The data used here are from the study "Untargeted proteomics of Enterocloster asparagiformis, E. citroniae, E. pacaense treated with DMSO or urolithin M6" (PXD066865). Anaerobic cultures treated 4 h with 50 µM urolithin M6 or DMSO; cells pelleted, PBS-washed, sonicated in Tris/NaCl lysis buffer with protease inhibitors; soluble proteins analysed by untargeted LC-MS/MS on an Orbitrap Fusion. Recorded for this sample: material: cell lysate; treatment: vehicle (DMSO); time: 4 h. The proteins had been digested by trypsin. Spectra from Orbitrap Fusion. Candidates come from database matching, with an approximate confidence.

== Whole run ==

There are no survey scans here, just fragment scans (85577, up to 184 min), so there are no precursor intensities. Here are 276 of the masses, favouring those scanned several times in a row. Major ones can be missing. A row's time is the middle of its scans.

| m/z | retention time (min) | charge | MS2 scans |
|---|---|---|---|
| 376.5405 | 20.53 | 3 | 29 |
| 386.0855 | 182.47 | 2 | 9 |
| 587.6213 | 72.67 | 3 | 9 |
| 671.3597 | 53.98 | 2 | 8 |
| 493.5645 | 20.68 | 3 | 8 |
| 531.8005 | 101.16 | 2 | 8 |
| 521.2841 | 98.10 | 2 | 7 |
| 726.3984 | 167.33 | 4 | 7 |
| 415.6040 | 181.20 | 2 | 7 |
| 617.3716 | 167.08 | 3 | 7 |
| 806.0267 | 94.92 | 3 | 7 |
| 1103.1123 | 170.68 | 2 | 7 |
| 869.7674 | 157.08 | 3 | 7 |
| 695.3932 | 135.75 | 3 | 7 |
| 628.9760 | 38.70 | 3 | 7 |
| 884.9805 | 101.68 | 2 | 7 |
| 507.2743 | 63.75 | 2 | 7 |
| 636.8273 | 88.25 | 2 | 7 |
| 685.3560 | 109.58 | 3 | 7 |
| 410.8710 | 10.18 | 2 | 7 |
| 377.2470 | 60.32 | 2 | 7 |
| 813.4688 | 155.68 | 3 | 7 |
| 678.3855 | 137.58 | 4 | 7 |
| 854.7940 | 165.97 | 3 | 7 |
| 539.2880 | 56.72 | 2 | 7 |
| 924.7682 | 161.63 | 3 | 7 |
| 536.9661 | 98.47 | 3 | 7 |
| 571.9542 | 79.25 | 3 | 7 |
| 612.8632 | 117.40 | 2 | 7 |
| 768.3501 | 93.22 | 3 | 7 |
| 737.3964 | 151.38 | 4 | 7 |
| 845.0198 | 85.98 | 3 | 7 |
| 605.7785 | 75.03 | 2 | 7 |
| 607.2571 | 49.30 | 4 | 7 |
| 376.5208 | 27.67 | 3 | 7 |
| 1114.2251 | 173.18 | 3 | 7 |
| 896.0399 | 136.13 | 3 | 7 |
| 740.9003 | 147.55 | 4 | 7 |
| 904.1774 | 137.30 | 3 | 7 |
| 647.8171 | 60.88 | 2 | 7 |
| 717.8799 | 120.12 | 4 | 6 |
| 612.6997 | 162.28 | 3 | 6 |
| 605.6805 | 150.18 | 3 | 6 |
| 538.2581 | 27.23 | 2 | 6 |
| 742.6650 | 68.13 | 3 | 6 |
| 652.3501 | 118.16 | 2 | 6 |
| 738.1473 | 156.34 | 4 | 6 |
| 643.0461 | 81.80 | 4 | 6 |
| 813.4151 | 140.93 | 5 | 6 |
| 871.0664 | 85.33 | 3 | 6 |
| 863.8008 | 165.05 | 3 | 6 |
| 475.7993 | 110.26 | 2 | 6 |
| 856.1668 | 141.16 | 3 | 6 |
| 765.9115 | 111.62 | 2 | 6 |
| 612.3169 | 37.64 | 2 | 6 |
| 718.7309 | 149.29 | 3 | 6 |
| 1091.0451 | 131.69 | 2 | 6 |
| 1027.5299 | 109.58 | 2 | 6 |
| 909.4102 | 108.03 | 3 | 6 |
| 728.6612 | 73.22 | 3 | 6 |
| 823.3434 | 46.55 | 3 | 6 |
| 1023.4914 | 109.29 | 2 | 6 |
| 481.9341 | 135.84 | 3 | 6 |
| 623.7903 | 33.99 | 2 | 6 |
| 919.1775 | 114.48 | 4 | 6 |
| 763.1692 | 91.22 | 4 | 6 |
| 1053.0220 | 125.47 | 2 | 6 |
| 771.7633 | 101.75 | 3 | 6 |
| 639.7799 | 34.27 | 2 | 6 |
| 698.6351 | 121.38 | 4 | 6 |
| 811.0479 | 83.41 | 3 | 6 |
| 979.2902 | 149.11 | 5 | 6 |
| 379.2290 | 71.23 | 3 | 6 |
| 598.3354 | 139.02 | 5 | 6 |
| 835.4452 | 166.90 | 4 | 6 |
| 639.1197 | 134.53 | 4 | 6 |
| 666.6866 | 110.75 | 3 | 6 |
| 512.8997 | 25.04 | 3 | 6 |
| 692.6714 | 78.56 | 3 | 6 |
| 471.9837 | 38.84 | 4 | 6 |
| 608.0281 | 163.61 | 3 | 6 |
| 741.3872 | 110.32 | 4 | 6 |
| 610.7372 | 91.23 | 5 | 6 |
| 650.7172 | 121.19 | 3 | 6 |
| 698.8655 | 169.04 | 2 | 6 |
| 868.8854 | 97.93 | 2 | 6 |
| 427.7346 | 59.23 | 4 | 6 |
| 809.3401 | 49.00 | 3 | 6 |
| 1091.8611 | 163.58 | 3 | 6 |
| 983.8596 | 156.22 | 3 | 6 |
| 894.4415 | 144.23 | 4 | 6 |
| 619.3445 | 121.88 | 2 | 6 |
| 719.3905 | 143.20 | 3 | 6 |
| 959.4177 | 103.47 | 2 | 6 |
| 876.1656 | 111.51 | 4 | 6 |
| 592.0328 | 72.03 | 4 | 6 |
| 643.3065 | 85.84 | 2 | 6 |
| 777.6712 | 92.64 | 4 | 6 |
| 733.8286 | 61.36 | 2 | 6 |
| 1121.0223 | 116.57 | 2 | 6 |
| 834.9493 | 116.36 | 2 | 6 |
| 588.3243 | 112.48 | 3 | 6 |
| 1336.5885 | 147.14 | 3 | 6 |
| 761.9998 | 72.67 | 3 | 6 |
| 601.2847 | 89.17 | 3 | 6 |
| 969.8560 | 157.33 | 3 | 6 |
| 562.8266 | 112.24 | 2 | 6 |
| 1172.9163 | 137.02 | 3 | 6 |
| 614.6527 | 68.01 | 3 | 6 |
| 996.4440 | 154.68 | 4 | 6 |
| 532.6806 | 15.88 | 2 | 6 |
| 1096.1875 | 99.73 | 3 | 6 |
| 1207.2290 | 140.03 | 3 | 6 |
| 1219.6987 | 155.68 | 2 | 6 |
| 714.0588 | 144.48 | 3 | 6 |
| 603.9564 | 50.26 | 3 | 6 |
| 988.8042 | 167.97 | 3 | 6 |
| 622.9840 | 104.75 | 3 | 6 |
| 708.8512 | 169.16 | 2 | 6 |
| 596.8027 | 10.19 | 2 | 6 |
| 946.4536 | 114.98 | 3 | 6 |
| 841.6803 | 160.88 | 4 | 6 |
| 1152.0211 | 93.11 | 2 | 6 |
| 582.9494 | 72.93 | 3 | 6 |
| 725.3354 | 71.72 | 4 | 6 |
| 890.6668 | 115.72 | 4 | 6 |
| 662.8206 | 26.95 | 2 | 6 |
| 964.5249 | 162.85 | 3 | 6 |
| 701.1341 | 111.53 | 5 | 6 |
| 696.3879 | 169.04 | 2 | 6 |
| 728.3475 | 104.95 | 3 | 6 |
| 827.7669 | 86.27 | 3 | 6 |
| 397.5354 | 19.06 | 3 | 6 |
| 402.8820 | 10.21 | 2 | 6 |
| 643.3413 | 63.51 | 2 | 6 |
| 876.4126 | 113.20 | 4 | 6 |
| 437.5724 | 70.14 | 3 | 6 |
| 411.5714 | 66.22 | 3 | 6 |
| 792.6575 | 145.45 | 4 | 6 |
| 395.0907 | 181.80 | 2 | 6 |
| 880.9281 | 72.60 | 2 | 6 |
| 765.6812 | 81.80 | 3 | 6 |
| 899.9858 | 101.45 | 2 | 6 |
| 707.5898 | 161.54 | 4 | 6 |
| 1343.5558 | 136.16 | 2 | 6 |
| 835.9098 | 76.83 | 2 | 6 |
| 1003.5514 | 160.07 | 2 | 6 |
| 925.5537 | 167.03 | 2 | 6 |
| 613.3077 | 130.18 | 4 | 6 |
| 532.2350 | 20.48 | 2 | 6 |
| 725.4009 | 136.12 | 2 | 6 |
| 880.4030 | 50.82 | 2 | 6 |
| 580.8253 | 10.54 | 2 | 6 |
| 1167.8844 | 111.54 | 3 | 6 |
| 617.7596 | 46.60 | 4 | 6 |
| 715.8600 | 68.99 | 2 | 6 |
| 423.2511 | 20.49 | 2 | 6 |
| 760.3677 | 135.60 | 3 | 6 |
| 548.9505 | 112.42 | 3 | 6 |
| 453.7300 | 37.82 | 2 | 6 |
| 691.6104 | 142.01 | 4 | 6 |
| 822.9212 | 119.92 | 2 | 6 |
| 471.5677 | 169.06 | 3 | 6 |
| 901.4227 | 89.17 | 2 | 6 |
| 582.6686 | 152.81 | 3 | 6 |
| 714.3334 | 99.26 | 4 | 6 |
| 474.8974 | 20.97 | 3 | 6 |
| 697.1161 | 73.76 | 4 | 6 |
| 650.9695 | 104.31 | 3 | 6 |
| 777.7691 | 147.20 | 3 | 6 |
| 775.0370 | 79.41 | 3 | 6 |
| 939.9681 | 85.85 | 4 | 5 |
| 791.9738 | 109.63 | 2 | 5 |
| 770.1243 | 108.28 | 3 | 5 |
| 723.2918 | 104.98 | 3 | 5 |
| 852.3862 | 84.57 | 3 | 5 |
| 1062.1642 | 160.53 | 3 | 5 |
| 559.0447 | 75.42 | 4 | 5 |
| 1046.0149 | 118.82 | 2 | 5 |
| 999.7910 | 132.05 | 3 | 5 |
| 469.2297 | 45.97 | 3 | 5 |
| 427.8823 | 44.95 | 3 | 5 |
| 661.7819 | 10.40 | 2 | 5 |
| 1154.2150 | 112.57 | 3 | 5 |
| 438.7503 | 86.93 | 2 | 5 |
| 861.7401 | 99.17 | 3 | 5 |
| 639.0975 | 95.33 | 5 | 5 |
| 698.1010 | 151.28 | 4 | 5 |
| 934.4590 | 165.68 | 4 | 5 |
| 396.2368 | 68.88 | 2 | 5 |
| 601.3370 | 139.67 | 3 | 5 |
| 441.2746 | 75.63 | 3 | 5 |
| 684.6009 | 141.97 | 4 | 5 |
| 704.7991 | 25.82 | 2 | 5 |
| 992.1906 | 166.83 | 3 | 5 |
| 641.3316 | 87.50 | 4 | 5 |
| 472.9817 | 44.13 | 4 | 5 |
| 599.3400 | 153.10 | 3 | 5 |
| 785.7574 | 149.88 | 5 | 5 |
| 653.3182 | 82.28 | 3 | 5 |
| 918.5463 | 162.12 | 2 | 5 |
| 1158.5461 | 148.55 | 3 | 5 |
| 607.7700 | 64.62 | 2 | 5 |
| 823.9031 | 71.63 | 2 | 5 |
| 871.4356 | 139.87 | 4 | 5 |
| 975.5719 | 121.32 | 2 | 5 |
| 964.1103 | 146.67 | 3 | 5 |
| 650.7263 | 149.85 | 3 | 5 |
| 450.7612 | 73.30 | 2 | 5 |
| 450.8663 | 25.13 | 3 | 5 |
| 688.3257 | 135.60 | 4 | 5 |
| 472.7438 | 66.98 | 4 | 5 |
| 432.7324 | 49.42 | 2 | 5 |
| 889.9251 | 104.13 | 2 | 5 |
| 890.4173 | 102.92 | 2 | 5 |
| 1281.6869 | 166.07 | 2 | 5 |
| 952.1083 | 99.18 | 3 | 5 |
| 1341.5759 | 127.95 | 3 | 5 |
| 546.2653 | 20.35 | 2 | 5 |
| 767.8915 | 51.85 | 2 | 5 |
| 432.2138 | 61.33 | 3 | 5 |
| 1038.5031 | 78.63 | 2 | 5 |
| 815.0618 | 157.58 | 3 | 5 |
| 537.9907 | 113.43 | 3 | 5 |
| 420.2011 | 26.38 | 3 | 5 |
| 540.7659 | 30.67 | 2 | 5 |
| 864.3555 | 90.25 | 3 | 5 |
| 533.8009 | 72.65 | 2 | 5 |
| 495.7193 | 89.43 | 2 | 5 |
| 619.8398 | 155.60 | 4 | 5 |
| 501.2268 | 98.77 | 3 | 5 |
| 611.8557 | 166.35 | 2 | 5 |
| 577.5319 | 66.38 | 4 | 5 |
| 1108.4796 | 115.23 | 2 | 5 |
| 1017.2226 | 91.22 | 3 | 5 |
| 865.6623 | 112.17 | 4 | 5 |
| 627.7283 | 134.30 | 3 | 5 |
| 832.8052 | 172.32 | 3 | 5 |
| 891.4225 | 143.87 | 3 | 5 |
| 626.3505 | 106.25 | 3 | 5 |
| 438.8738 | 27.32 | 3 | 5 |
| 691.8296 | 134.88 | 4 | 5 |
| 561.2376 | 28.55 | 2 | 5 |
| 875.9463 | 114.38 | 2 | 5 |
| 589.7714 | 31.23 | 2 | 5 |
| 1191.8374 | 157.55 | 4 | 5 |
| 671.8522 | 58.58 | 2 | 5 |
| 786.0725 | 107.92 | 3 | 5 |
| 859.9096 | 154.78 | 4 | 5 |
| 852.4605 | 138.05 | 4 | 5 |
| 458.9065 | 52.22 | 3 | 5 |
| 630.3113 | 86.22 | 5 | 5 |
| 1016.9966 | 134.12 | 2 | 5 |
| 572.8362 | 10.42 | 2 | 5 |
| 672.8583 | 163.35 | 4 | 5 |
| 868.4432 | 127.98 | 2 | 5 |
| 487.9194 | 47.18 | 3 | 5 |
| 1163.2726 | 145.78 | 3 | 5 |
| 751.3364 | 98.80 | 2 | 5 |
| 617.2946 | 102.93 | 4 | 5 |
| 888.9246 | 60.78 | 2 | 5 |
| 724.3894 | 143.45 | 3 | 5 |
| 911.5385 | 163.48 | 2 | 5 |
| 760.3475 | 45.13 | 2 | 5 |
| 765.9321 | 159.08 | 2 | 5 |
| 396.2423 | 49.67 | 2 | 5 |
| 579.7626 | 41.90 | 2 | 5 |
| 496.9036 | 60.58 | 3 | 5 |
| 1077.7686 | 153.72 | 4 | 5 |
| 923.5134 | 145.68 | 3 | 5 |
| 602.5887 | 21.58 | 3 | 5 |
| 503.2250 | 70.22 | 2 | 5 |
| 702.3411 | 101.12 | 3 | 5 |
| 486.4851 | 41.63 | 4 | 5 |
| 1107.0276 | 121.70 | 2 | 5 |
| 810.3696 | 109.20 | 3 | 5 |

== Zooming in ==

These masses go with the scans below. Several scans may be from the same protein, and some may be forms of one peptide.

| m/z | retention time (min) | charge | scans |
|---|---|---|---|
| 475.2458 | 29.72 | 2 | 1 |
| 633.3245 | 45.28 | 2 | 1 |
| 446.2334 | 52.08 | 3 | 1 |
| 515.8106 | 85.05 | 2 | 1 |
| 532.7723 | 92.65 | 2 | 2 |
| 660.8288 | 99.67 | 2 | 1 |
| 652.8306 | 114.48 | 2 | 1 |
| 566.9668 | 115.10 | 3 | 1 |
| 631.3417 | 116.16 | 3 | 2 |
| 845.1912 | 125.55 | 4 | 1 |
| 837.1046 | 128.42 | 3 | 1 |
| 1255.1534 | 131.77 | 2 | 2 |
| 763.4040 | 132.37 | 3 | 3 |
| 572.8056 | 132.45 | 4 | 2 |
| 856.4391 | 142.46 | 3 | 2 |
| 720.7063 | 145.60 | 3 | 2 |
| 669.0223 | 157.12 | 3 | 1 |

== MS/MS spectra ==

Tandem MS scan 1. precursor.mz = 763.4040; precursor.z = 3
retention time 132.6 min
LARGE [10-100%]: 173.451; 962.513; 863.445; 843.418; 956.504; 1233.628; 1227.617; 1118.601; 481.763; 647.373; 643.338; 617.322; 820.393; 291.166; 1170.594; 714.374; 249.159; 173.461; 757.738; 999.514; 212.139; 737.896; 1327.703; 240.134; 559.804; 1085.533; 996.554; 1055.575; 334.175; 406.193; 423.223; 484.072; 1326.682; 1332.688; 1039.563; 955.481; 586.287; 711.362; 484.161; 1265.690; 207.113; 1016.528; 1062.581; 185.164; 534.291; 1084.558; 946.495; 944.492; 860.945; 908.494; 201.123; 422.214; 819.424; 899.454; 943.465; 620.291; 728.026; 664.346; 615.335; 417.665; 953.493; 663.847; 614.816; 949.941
Annotated peaks: 291.17 is y3 +SGK, 406.19 is y4 +D, 534.29 is y5 +K, 647.37 is y6 +L, 863.45 is y8 +TD, 962.51 is y9 +V, 481.76 is y9++, 1118.60 is y11 +GV, 559.80 is y11++, 1233.63 is y12 +D, 617.32 is y12++, 1332.69 is y13 +V, 908.49 is y18++, 643.34 is b6, 714.37 is b7 +A, 843.42 is b8 +E, 422.21 is b8++, 956.50 is b9 +L, 1055.58 is b10 +V, 1170.59 is b11 +D, 1227.62 is b12 +G, 1326.68 is b13 +V, 663.85 is b13++, 999.51 is b19++, 423.22 is y8-H2O++, 944.49 is y9-H2O, 240.13 is b2-H2O, 757.74 is prec-NH3+++, 201.12 is int(VT), 664.35 is b13++ 13C
Peptide: KENTGLAELVDGVVTDLKDSGK 99%

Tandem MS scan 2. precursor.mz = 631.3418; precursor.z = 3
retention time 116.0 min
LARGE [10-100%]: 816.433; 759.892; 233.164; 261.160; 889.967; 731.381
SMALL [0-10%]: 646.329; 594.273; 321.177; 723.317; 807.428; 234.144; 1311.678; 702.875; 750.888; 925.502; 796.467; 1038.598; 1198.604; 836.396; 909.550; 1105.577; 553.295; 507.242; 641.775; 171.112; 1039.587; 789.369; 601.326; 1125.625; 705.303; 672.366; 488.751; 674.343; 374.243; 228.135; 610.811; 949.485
Annotated peaks: 234.14 is y2 +SK, 321.18 is y3 +S, 507.24 is y5 +GE, 594.27 is y6 +S, 723.32 is y7 +E, 836.40 is y8 +I, 949.49 is y9 +L, 1105.58 is y10 +R, 553.30 is y10++, 610.81 is y11++ +D, 646.33 is y12++ +A, 702.88 is y13++ +L, 731.38 is y14++ +G, 759.89 is y15++ +G, 816.43 is y16++ +I, 889.97 is y17++ +F, 261.16 is b2 +IF, 374.24 is b3 +I, 705.30 is y7-H2O, 750.89 is y15-H2O++, 807.43 is y16-H2O++, 1039.59 is b10-NH3, 233.16 is a2, 171.11 is int(IG), 228.14 is int(IGG)
Peptide: IFIGGLADRLIESGESSK 99%

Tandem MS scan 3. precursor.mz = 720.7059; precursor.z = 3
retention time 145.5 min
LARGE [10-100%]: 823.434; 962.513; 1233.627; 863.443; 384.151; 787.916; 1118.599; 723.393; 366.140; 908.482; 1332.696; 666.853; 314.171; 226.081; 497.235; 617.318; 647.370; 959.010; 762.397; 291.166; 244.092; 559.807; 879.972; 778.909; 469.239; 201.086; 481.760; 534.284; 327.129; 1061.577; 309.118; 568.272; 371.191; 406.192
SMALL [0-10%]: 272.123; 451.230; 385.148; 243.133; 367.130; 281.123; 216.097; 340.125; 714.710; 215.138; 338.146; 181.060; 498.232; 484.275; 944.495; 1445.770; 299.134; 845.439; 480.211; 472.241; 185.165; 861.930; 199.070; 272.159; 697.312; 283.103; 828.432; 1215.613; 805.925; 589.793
Against scan 1, this peptide measures about 128.09 Da lighter. Shared peaks include that scan's y9, y9++, y11, y11++, y12, y12++, y13 and y18++.
Annotated peaks: 291.17 is y3 +SGK, 406.19 is y4 +D, 534.28 is y5 +K, 647.37 is y6 +L, 762.40 is y7 +D, 863.44 is y8 +T, 962.51 is y9 +V, 481.76 is y9++, 1061.58 is y10 +V, 1118.60 is y11 +G, 559.81 is y11++, 1233.63 is y12 +D, 617.32 is y12++, 1332.70 is y13 +V, 666.85 is y13++, 1445.77 is y14 +L, 723.39 is y14++, 787.92 is y15++ +E, 823.43 is y16++ +A, 879.97 is y17++ +L, 908.48 is y18++ +G, 959.01 is y19++ +T, 244.09 is b2 +EN, 845.44 is y8-H2O, 944.50 is y9-H2O, 1215.61 is y12-H2O, 778.91 is y15-H2O++, 226.08 is b2-H2O, 327.13 is b3-H2O, 384.15 is b4-H2O, 497.24 is b5-H2O, 568.27 is b6-H2O, 697.31 is b7-H2O, 216.10 is a2, 201.09 is int(AE), 215.14 is int(EL-CO), 243.13 is int(EL), 272.12 is int(VDG), 272.16 is int(TGL), 314.17 is int(LAE), 371.19 is int(GLAE), 472.24 is int(DLKD)
Peptide: ENTGLAELVDGVVTDLKDSGK 99%

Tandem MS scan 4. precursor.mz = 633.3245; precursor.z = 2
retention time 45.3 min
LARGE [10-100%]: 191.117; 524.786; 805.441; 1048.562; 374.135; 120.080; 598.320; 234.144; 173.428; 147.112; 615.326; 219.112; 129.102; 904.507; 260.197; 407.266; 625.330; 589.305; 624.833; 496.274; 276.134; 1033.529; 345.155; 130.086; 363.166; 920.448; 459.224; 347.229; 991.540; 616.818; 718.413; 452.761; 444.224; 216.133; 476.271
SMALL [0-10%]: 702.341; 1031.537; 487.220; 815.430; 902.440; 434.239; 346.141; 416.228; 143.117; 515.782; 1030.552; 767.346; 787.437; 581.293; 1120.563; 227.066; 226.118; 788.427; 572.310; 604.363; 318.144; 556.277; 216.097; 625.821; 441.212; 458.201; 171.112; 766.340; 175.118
Annotated peaks: no ion series assigned
Peptide: unidentified
A peptide near this m/z would explain some peaks: AFGSVSNKEISK (2+, m/z 633.84): 147.11 is y1, 219.11 is b2, 234.14 is y2, 276.13 is b3, 347.23 is y3, 363.17 is b4, 476.27 is y4, 604.36 is y5, 718.41 is y6, 805.44 is y7, 904.51 is y8, 920.45 is b9, 991.54 is y9, 1033.53 is b10, 1048.56 is y10, 1120.56 is b11

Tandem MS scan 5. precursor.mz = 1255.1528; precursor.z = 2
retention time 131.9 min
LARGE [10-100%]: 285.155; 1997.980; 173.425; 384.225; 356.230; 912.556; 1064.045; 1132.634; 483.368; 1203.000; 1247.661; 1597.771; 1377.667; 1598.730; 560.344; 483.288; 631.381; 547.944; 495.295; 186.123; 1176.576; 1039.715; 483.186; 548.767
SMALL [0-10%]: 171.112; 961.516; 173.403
Annotated peaks: 560.34 is y6, 631.38 is y7 +A, 912.56 is y10 +PAL, 1132.63 is y12 +GY, 1247.66 is y13 +D, 1997.98 is y19, 171.11 is b2 +GI, 285.16 is b3 +N, 384.23 is b4 +V, 1377.67 is b12, 1597.77 is b14 +GY, 495.30 is b5-NH3, 356.23 is a4, 483.19 is int(FDGY)
Peptide: GINVKPTFEEFDGYPALAAALSAK 90%

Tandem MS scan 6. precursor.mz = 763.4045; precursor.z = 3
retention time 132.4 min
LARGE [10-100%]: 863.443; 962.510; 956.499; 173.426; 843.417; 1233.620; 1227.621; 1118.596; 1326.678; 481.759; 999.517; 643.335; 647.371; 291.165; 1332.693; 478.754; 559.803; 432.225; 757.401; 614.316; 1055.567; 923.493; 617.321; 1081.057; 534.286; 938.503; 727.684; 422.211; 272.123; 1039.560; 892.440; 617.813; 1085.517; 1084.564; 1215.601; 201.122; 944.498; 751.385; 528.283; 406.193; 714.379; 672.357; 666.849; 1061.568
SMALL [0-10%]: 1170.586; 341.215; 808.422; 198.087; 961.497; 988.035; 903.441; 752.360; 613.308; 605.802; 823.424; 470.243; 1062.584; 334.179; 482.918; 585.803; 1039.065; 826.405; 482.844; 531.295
Same precursor as scan 1 and at about the same time. Recurring here: scan 1's y8, y9, y9++, y11, y11++, y12, y12++ and y13.
Annotated peaks: 291.17 is y3 +SGK, 406.19 is y4 +D, 534.29 is y5 +K, 647.37 is y6 +L, 863.44 is y8 +TD, 432.23 is y8++, 962.51 is y9 +V, 481.76 is y9++, 1061.57 is y10 +V, 531.30 is y10++, 1118.60 is y11 +G, 559.80 is y11++, 1233.62 is y12 +D, 617.32 is y12++, 1332.69 is y13 +V, 666.85 is y13++, 823.42 is y16++ +AEL, 643.34 is b6, 714.38 is b7 +A, 843.42 is b8 +E, 422.21 is b8++, 956.50 is b9 +L, 478.75 is b9++, 1055.57 is b10 +V, 528.28 is b10++, 1170.59 is b11 +D, 585.80 is b11++, 1227.62 is b12 +G, 614.32 is b12++, 1326.68 is b13 +V, 999.52 is b19++, 944.50 is y9-H2O, 1215.60 is y12-H2O, 938.50 is b9-H2O, 470.24 is b9-NH3++, 605.80 is b12-NH3++, 757.40 is prec-H2O+++, 201.12 is int(VT), 272.12 is int(VDG)
Peptide: KENTGLAELVDGVVTDLKDSGK 99%

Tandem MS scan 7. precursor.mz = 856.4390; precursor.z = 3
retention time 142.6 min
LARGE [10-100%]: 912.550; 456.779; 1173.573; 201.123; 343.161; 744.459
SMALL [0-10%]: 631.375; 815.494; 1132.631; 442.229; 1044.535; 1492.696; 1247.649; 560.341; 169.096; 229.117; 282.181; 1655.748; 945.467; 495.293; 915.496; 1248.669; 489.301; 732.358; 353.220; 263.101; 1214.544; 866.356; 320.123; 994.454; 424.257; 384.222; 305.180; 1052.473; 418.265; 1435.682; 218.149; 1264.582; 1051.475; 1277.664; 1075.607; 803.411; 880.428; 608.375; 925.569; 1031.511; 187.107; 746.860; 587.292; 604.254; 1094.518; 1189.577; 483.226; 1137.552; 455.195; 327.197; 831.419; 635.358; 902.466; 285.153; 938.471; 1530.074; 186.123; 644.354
Annotated peaks: no ion series assigned
Peptide: none found

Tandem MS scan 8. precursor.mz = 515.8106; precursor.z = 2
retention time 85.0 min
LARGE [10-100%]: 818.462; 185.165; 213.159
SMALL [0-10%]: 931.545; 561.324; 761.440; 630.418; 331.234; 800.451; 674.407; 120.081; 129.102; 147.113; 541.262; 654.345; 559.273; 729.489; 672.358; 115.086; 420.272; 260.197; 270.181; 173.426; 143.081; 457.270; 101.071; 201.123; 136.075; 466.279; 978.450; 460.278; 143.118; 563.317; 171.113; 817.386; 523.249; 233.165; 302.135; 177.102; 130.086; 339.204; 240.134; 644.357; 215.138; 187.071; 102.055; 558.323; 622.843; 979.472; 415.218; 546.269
Annotated peaks: 147.11 is y1 +K, 260.20 is y2 +L, 331.23 is y3 +A, 460.28 is y4 +E, 561.32 is y5 +T, 674.41 is y6 +L, 761.44 is y7 +S, 818.46 is y8 +G, 931.55 is y9 +I, 466.28 is y9++, 213.16 is b2 +VI, 270.18 is b3 +G, 129.10 is y1-H2O, 130.09 is y1-NH3, 800.45 is y8-H2O, 457.27 is y9-H2O++, 339.20 is b4-H2O, 185.17 is a2, 143.12 is int(IG-CO), 171.11 is int(IG), 201.12 is int(SL), 215.14 is int(LT), 302.14 is int(TEA), 415.22 is int(LTEA), 102.06 is immonium E
Peptide: VIGSLTEALK 99%

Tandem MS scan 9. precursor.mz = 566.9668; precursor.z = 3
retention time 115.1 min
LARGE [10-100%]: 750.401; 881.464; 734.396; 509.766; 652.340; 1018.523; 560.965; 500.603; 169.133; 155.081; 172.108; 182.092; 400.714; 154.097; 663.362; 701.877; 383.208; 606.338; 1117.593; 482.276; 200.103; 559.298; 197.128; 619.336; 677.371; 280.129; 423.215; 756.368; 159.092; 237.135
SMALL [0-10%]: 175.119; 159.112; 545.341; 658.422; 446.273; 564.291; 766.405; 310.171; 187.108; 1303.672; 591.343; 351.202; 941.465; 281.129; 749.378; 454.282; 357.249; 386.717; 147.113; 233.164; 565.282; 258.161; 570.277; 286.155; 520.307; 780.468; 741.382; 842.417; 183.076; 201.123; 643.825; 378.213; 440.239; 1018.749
Annotated peaks: 175.12 is y1 +R, 606.34 is y5, 677.37 is y6 +A, 734.40 is y7 +G, 881.46 is y8 +F, 1018.52 is y9 +H, 509.77 is y9++, 1117.59 is y10 +V, 559.30 is y10++, 1303.67 is y11 +W, 652.34 is y11++, 701.88 is y12++ +V, 750.40 is y13++ +P, 500.60 is y13+++, 200.10 is b2 +QA, 643.83 is y11-NH3++, 182.09 is b2-H2O, 183.08 is b2-NH3, 280.13 is b3-NH3, 378.21 is b4-H2O, 564.29 is b5-H2O, 565.28 is b5-NH3, 663.36 is b6-H2O, 400.71 is b7-H2O++, 172.11 is a2, 560.97 is prec-H2O+++, 169.13 is int(PV-CO), 197.13 is int(PV), 237.14 is int(VH), 258.16 is int(VW-CO), 286.16 is int(VW), 383.21 is int(PVW), 423.22 is int(WVH), 482.28 is int(PVWV), 619.34 is int(PVWVH), 766.41 is int(PVWVHF), 159.09 is immonium W
Peptide: QAPVWVHFGAGNIFR 99%

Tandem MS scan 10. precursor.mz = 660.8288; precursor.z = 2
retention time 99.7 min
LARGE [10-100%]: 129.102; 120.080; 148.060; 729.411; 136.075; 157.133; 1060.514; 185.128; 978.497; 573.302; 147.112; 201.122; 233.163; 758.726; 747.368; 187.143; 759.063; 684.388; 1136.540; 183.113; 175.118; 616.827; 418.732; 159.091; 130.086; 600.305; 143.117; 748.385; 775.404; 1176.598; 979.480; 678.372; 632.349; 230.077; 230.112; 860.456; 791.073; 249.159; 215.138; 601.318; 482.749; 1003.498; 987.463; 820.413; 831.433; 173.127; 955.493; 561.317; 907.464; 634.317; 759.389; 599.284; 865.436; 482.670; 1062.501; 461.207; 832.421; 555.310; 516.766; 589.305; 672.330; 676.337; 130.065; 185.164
Annotated peaks: 148.06 is y1 +E, 747.37 is y6, 860.46 is y7 +I, 1136.54 is y9 +EM[Oxidation], 185.13 is b2 +LA, 461.21 is b4 +EM[Oxidation], 1003.50 is b8, 1060.51 is b9 +G, 684.39 is b6-H2O, 157.13 is a2, 159.09 is immonium W
Peptide: LAEM[Oxidation]IKDWGIE 99%

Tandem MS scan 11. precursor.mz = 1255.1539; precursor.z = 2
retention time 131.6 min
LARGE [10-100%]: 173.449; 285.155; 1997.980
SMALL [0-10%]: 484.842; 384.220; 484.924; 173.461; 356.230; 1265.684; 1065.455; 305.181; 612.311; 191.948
The same precursor as scan 5 and at about the same time. Shared peaks include scan 5's b3, b4 and y19.
Annotated peaks: 305.18 is y3 +SAK, 1997.98 is y19, 285.16 is b3 +GIN, 384.22 is b4 +V, 356.23 is a4
Peptide: GINVKPTFEEFDGYPALAAALSAK 60%

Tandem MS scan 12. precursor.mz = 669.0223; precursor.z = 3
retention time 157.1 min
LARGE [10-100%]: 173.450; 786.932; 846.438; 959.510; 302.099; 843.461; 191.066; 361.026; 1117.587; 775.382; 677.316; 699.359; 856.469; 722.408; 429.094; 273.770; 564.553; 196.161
Annotated peaks: 191.07 is y2 +GD, 775.38 is y7, 699.36 is b7, 846.44 is b8 +F, 959.51 is b9 +L, 1117.59 is b11 +SA, 786.93 is b15++, 843.46 is b16++ +L, 302.10 is y3-H2O
Peptide: VKGDDLAFLSALKDVLEGD 90%

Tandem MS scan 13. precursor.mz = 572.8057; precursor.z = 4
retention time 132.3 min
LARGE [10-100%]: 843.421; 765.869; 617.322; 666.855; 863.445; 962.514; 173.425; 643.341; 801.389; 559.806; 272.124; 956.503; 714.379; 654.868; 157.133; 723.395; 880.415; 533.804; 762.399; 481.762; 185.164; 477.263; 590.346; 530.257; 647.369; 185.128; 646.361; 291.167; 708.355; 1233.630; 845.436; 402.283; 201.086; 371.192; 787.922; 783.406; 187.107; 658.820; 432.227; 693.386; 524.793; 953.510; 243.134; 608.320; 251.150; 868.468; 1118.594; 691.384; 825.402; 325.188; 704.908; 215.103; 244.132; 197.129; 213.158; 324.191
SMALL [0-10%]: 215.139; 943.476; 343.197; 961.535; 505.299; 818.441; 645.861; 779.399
The same neutral mass as scan 6, in a different charge state and at about the same time. Recurring here: that scan's y8, y8++, y9, y9++, y11++, y12, y12++ and y13++.
Annotated peaks: 291.17 is y3 +SGK, 647.37 is y6 +LKD, 324.19 is y6++, 762.40 is y7 +D, 863.45 is y8 +T, 432.23 is y8++, 962.51 is y9 +V, 481.76 is y9++, 559.81 is y11++ +GV, 1233.63 is y12 +D, 617.32 is y12++, 666.86 is y13++ +V, 723.40 is y14++ +L, 787.92 is y15++ +E, 530.26 is b5, 643.34 is b6 +L, 714.38 is b7 +A, 843.42 is b8 +E, 956.50 is b9 +L, 187.11 is y2-NH3, 845.44 is y8-H2O, 608.32 is y12-H2O++, 779.40 is y15-NH3++, 825.40 is b8-H2O, 157.13 is int(LA-CO), 185.13 is int(LA), 185.16 is int(LV-CO), 201.09 is int(AE), 213.16 is int(LV), 215.10 is int(VD), 215.14 is int(EL-CO), 243.13 is int(EL), 244.13 is int(KD), 272.12 is int(VDG), 343.20 is int(TGLA), 371.19 is int(GLAE)
Peptide: KENTGLAELVDGVVTDLKDSGK 99%

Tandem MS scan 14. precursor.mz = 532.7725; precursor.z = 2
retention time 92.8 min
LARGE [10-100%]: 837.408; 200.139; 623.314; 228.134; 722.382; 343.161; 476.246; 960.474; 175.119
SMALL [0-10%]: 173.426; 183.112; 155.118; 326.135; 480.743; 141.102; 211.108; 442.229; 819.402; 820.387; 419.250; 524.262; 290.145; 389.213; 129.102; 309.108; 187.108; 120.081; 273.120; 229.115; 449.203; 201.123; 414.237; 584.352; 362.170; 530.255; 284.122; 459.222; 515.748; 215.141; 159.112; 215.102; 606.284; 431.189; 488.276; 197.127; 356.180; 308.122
Annotated peaks: 175.12 is y1 +R, 290.15 is y2 +D, 389.21 is y3 +V, 476.25 is y4 +S, 623.31 is y5 +F, 722.38 is y6 +V, 837.41 is y7 +D, 228.13 is b2 +NI, 343.16 is b3 +D, 442.23 is b4 +V, 273.12 is y2-NH3, 459.22 is y4-NH3, 606.28 is y5-NH3, 819.40 is y7-H2O, 820.39 is y7-NH3, 211.11 is b2-NH3, 326.14 is b3-NH3, 200.14 is a2, 414.24 is a4, 524.26 is prec-NH3++, 159.11 is int(SV-CO), 187.11 is int(SV), 215.10 is int(DV), 362.17 is int(DVF), 449.20 is int(DVFS), 120.08 is immonium F
Peptide: NIDVFSVDR 99%

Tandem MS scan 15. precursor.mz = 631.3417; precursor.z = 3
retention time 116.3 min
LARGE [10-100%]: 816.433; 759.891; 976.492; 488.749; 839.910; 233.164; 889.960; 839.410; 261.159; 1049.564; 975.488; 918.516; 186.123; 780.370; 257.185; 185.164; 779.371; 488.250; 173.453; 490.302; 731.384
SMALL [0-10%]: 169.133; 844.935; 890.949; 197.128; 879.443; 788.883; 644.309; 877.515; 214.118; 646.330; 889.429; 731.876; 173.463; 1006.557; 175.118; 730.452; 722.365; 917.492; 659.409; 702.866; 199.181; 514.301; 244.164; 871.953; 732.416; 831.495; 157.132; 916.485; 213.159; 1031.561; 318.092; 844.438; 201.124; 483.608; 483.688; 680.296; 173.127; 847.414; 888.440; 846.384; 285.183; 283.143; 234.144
Same precursor as scan 2 and at about the same time. The peaks in common include scan 2's b2, y2, y12++, y13++, y14++, y15++, y16++ and y17++.
Annotated peaks: 234.14 is y2 +SK, 646.33 is y12++, 702.87 is y13++ +L, 731.38 is y14++ +G, 759.89 is y15++ +G, 816.43 is y16++ +I, 889.96 is y17++ +F, 261.16 is b2 +IF, 722.37 is y14-H2O++, 233.16 is a2
Peptide: IFIGGLADRLIESGESSK 90%

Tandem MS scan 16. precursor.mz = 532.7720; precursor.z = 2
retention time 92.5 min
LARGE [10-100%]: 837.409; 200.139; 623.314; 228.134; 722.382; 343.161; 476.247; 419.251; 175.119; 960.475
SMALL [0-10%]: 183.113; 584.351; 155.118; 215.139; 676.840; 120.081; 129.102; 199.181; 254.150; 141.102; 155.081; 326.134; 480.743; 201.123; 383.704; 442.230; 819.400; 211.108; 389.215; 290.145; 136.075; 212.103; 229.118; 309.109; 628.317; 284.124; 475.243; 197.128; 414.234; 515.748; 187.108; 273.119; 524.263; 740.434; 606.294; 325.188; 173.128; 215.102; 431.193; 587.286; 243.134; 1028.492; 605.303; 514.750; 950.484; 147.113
The same precursor as scan 14 and at about the same time. The peaks in common include scan 14's b4, y1, y2, y3, y4, y5, y6 and y7.
Annotated peaks: 175.12 is y1 +R, 290.15 is y2 +D, 389.22 is y3 +V, 476.25 is y4 +S, 623.31 is y5 +F, 722.38 is y6 +V, 837.41 is y7 +D, 228.13 is b2 +NI, 343.16 is b3 +D, 442.23 is b4 +V, 273.12 is y2-NH3, 605.30 is y5-H2O, 606.29 is y5-NH3, 819.40 is y7-H2O, 211.11 is b2-NH3, 326.13 is b3-NH3, 200.14 is a2, 414.23 is a4, 524.26 is prec-NH3++, 187.11 is int(SV), 201.12 is int(ID-CO), 215.10 is int(DV), 229.12 is int(ID), 120.08 is immonium F
Peptide: NIDVFSVDR 99%

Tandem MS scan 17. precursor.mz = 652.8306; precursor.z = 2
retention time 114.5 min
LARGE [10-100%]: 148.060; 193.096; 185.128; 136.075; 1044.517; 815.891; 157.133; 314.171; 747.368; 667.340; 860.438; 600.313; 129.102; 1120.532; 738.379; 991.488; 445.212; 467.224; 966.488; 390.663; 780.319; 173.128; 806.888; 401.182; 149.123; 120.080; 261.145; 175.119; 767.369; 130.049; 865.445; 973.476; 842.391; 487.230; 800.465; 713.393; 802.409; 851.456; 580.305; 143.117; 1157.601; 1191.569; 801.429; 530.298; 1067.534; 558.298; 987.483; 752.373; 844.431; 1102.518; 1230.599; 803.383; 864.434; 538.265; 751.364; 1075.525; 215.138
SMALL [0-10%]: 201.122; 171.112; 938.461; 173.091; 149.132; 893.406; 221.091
Relative to scan 10, the neutral mass is about 16.00 Da lighter. The peaks in common include scan 10's b2, y1, y6 and y7. Moved by the same mass: that scan's b4 to 445.21, b8 to 987.48, b9 to 1044.52, y9 to 1120.53.
Annotated peaks: 148.06 is y1 +E, 261.15 is y2 +I, 747.37 is y6, 860.44 is y7 +I, 991.49 is y8 +M, 1120.53 is y9 +E, 1191.57 is y10 +A, 185.13 is b2 +LA, 314.17 is b3 +E, 445.21 is b4 +M, 558.30 is b5 +I, 801.43 is b7 +KD, 987.48 is b8 +W, 1044.52 is b9 +G, 1157.60 is b10 +I, 130.05 is y1-H2O, 973.48 is y8-H2O, 1102.52 is y9-H2O, 157.13 is a2, 530.30 is a5, 143.12 is int(GI-CO), 171.11 is int(GI), 487.23 is int(KDWG)
Peptide: LAEMIKDWGIE 99%

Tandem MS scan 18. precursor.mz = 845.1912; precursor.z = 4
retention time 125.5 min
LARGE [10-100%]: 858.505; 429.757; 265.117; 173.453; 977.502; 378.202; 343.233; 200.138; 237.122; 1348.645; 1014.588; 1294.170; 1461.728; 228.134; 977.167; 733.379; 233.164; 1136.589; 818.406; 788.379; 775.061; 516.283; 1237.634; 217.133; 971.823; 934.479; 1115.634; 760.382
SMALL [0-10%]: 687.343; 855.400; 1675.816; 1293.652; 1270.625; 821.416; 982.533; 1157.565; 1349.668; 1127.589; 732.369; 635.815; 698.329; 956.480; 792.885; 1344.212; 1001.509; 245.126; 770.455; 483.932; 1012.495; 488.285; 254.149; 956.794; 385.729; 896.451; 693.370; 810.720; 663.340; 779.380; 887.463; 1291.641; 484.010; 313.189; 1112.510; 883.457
Annotated peaks: 770.46 is y7, 385.73 is y7++, 982.53 is y9 +PN[Deamidated], 1136.59 is y20++, 1293.65 is y23++ +NAE, 977.17 is y26+++ +PFV, 265.12 is b2 +TY, 378.20 is b3 +I, 693.37 is b6 +APF, 977.50 is b9 +VNA, 1127.59 is y20-H2O++, 237.12 is a2
Peptide: TYIAPFVNAEGPQYLVIEDKFPN[Deamidated]GRPALEK 80%

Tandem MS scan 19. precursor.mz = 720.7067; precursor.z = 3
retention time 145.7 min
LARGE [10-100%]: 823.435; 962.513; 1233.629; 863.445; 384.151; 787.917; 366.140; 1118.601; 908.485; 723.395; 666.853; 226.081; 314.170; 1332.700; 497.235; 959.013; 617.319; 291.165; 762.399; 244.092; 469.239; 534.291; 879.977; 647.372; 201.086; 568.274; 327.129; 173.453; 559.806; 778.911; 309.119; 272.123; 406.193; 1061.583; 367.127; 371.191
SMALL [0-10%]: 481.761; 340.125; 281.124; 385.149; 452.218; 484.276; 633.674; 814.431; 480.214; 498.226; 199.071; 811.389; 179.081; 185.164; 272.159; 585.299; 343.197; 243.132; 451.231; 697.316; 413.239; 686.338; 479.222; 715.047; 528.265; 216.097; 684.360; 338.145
The same precursor as scan 3 and at about the same time. Recurring here: scan 3's y13, y13++, y14++, y15++, y16++, y17++, y18++ and y19++.
Annotated peaks: 291.17 is y3 +SGK, 406.19 is y4 +D, 534.29 is y5 +K, 647.37 is y6 +L, 762.40 is y7 +D, 863.45 is y8 +T, 962.51 is y9 +V, 481.76 is y9++, 1061.58 is y10 +V, 1118.60 is y11 +G, 559.81 is y11++, 1233.63 is y12 +D, 617.32 is y12++, 1332.70 is y13 +V, 666.85 is y13++, 723.40 is y14++ +L, 787.92 is y15++ +E, 823.44 is y16++ +A, 879.98 is y17++ +L, 908.49 is y18++ +G, 959.01 is y19++ +T, 244.09 is b2 +EN, 778.91 is y15-H2O++, 814.43 is y16-H2O++, 226.08 is b2-H2O, 327.13 is b3-H2O, 384.15 is b4-H2O, 497.24 is b5-H2O, 568.27 is b6-H2O, 697.32 is b7-H2O, 811.39 is b8-NH3, 216.10 is a2, 201.09 is int(AE), 243.13 is int(EL), 272.12 is int(VDG), 272.16 is int(TGL), 314.17 is int(LAE), 343.20 is int(TGLA), 371.19 is int(GLAE), 413.24 is int(AELV)
Peptide: ENTGLAELVDGVVTDLKDSGK 99%

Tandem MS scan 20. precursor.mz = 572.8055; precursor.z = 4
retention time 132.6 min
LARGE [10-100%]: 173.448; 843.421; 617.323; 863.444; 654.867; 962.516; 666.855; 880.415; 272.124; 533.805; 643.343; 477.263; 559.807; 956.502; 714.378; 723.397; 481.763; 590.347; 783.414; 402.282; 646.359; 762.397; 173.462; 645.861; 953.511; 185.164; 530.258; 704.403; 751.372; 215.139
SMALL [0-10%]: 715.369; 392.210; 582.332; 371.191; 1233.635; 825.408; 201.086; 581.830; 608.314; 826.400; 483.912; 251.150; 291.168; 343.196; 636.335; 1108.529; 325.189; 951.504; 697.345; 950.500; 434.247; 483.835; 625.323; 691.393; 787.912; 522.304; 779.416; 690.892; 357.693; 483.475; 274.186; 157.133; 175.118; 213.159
Same precursor as scan 13 and at about the same time. Recurring here: that scan's y9, y9++, y11++, y12, y12++, y13++, y14++ and y15++.
Annotated peaks: 291.17 is y3 +SGK, 762.40 is y7, 863.44 is y8 +T, 962.52 is y9 +V, 481.76 is y9++, 559.81 is y11++ +GV, 1233.64 is y12 +D, 617.32 is y12++, 666.86 is y13++ +V, 723.40 is y14++ +L, 787.91 is y15++ +E, 530.26 is b5, 643.34 is b6 +L, 714.38 is b7 +A, 357.69 is b7++, 843.42 is b8 +E, 956.50 is b9 +L, 608.31 is y12-H2O++, 950.50 is y19-NH3++, 697.35 is b7-NH3, 825.41 is b8-H2O, 826.40 is b8-NH3, 185.16 is int(LV-CO), 201.09 is int(AE), 213.16 is int(LV), 272.12 is int(VDG), 343.20 is int(TGLA), 371.19 is int(GLAE)
Peptide: KENTGLAELVDGVVTDLKDSGK 99%

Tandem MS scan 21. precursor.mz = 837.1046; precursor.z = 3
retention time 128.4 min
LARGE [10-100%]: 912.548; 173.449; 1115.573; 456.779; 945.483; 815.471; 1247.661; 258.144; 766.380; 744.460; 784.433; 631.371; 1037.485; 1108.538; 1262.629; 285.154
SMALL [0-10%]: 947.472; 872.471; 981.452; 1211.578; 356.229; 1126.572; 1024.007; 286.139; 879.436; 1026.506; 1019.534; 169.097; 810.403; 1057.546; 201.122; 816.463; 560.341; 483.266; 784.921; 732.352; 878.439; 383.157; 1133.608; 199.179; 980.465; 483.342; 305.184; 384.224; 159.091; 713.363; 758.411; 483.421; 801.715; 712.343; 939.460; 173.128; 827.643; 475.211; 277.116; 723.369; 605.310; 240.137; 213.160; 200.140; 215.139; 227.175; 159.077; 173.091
Same neutral mass as scan 5, at another charge, but 4 min earlier. Recurring here: that scan's b3, b4, y6, y7, y10 and y13.
Annotated peaks: 305.18 is y3 +SAK, 560.34 is y6 +AAL, 631.37 is y7 +A, 744.46 is y8 +L, 912.55 is y10 +PA, 456.78 is y10++, 1247.66 is y13 +DGY, 285.15 is b3 +GIN, 384.22 is b4 +V, 1115.57 is b10, 1262.63 is b11 +F, 200.14 is y2-H2O, 201.12 is y2-NH3, 356.23 is a4
Peptide: GINVKPTFEEFDGYPALAAALSAK 90%

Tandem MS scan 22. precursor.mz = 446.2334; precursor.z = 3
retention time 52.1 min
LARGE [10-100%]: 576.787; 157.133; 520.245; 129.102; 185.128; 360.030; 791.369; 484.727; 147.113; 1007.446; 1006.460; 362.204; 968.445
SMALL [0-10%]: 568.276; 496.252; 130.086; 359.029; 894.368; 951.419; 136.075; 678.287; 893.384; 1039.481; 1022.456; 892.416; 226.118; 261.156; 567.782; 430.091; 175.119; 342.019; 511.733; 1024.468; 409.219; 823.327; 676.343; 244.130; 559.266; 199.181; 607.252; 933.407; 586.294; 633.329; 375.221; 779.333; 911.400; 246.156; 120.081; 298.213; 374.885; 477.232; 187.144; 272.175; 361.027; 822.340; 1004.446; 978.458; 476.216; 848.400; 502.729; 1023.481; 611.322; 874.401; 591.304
Annotated peaks: 147.11 is y1 +K, 261.16 is y2 +N, 362.20 is y3 +T, 477.23 is y4 +D, 968.45 is y8, 484.73 is y8++, 1039.48 is y9 +A, 520.25 is y9++, 576.79 is y10++ +L, 633.33 is y11++ +I, 185.13 is b2 +AI, 298.21 is b3 +L, 129.10 is y1-H2O, 130.09 is y1-NH3, 244.13 is y2-NH3, 951.42 is y8-NH3, 476.22 is y8-NH3++, 1022.46 is y9-NH3, 511.73 is y9-NH3++, 567.78 is y10-H2O++, 568.28 is y10-NH3++, 157.13 is a2, 136.08 is immonium Y
Peptide: AILAGYRDDTNK 99%

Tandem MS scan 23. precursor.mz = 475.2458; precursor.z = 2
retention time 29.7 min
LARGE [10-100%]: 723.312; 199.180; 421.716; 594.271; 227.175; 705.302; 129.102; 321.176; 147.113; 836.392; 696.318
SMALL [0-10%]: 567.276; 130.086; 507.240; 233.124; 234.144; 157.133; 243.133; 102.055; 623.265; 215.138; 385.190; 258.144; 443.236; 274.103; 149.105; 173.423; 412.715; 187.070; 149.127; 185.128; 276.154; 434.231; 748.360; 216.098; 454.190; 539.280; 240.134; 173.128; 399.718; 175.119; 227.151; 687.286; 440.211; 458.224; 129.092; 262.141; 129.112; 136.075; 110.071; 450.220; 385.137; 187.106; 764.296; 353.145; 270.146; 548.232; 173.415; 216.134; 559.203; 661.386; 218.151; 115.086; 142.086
Against scan 2, this peptide measures about 942.53 Da lighter. Recurring here: that scan's y2, y3, y5, y6, y7 and y8.
Annotated peaks: 147.11 is y1 +K, 234.14 is y2 +S, 321.18 is y3 +S, 450.22 is y4 +E, 507.24 is y5 +G, 594.27 is y6 +S, 723.31 is y7 +E, 836.39 is y8 +I, 227.18 is b2 +LI, 129.10 is y1-H2O, 130.09 is y1-NH3, 216.13 is y2-H2O, 705.30 is y7-H2O, 199.18 is a2, 187.07 is int(GE), 215.14 is int(IE-CO), 243.13 is int(IE), 274.10 is int(ESG), 102.06 is immonium E
Peptide: LIESGESSK 99%

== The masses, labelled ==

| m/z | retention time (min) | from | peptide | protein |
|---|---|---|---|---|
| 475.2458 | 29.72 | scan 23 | LIESGESSK | Fructuronate reductase (A0AA41FJA2) |
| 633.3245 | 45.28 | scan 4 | no label | - |
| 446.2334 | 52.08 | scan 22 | AILAGYRDDTNK | ABC transporter, substrate-binding protein, family 3 (C0CU18) |
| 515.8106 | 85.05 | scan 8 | VIGSLTEALK | Fructuronate reductase (A0AA41FJA2) |
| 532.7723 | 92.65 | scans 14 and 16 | NIDVFSVDR | ABC transporter, substrate-binding protein, family 3 (C0CU18) |
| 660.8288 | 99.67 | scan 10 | LAEM[Oxidation]IKDWGIE | ABC transporter, substrate-binding protein, family 3 (C0CU18) |
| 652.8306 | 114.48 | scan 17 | LAEMIKDWGIE | ABC transporter, substrate-binding protein, family 3 (C0CU18) |
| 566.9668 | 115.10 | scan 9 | QAPVWVHFGAGNIFR | Fructuronate reductase (A0AA41FJA2) |
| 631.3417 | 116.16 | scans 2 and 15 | IFIGGLADRLIESGESSK | Fructuronate reductase (A0AA41FJA2) |
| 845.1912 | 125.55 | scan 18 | TYIAPFVNAEGPQYLVIEDKFPN[Deamidated]GRPALEK (uncertain) | Fructuronate reductase (A0AA41FJA2), if the peptide is right |
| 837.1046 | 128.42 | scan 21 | GINVKPTFEEFDGYPALAAALSAK | ABC transporter, substrate-binding protein, family 3 (C0CU18) |
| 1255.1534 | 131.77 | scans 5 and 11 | GINVKPTFEEFDGYPALAAALSAK | ABC transporter, substrate-binding protein, family 3 (C0CU18) |
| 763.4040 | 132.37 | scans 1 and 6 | KENTGLAELVDGVVTDLKDSGK | ABC transporter, substrate-binding protein, family 3 (C0CU18) |
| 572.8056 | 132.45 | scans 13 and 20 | KENTGLAELVDGVVTDLKDSGK | ABC transporter, substrate-binding protein, family 3 (C0CU18) |
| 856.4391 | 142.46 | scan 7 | no label | - |
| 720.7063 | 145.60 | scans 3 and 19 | ENTGLAELVDGVVTDLKDSGK | ABC transporter, substrate-binding protein, family 3 (C0CU18) |
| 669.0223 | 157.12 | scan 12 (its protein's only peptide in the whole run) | VKGDDLAFLSALKDVLEGD | Uncharacterized protein (A0ABV1D219) (rests on one peptide) |

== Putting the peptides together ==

- Scans 1, 3, 5, 6, 10, 13, 14, 16, 17, 19, 20, 21 and 22: 6 peptides of ABC transporter, substrate-binding protein, family 3 (CLOSTASPAR_00467, C0CU18, [Clostridium] asparagiforme). These scans cover residues 213-257 and 274-306 of its 306 residues. Scan 11 may belong here too.
- Scans 2, 8, 9, 15 and 23: 4 peptides of Fructuronate reductase (ABID13_001626, A0AA41FJA2, Enterocloster citroniae). These scans cover residues 35-67 and 106-115 of its 536 residues. Scan 18 may belong here too.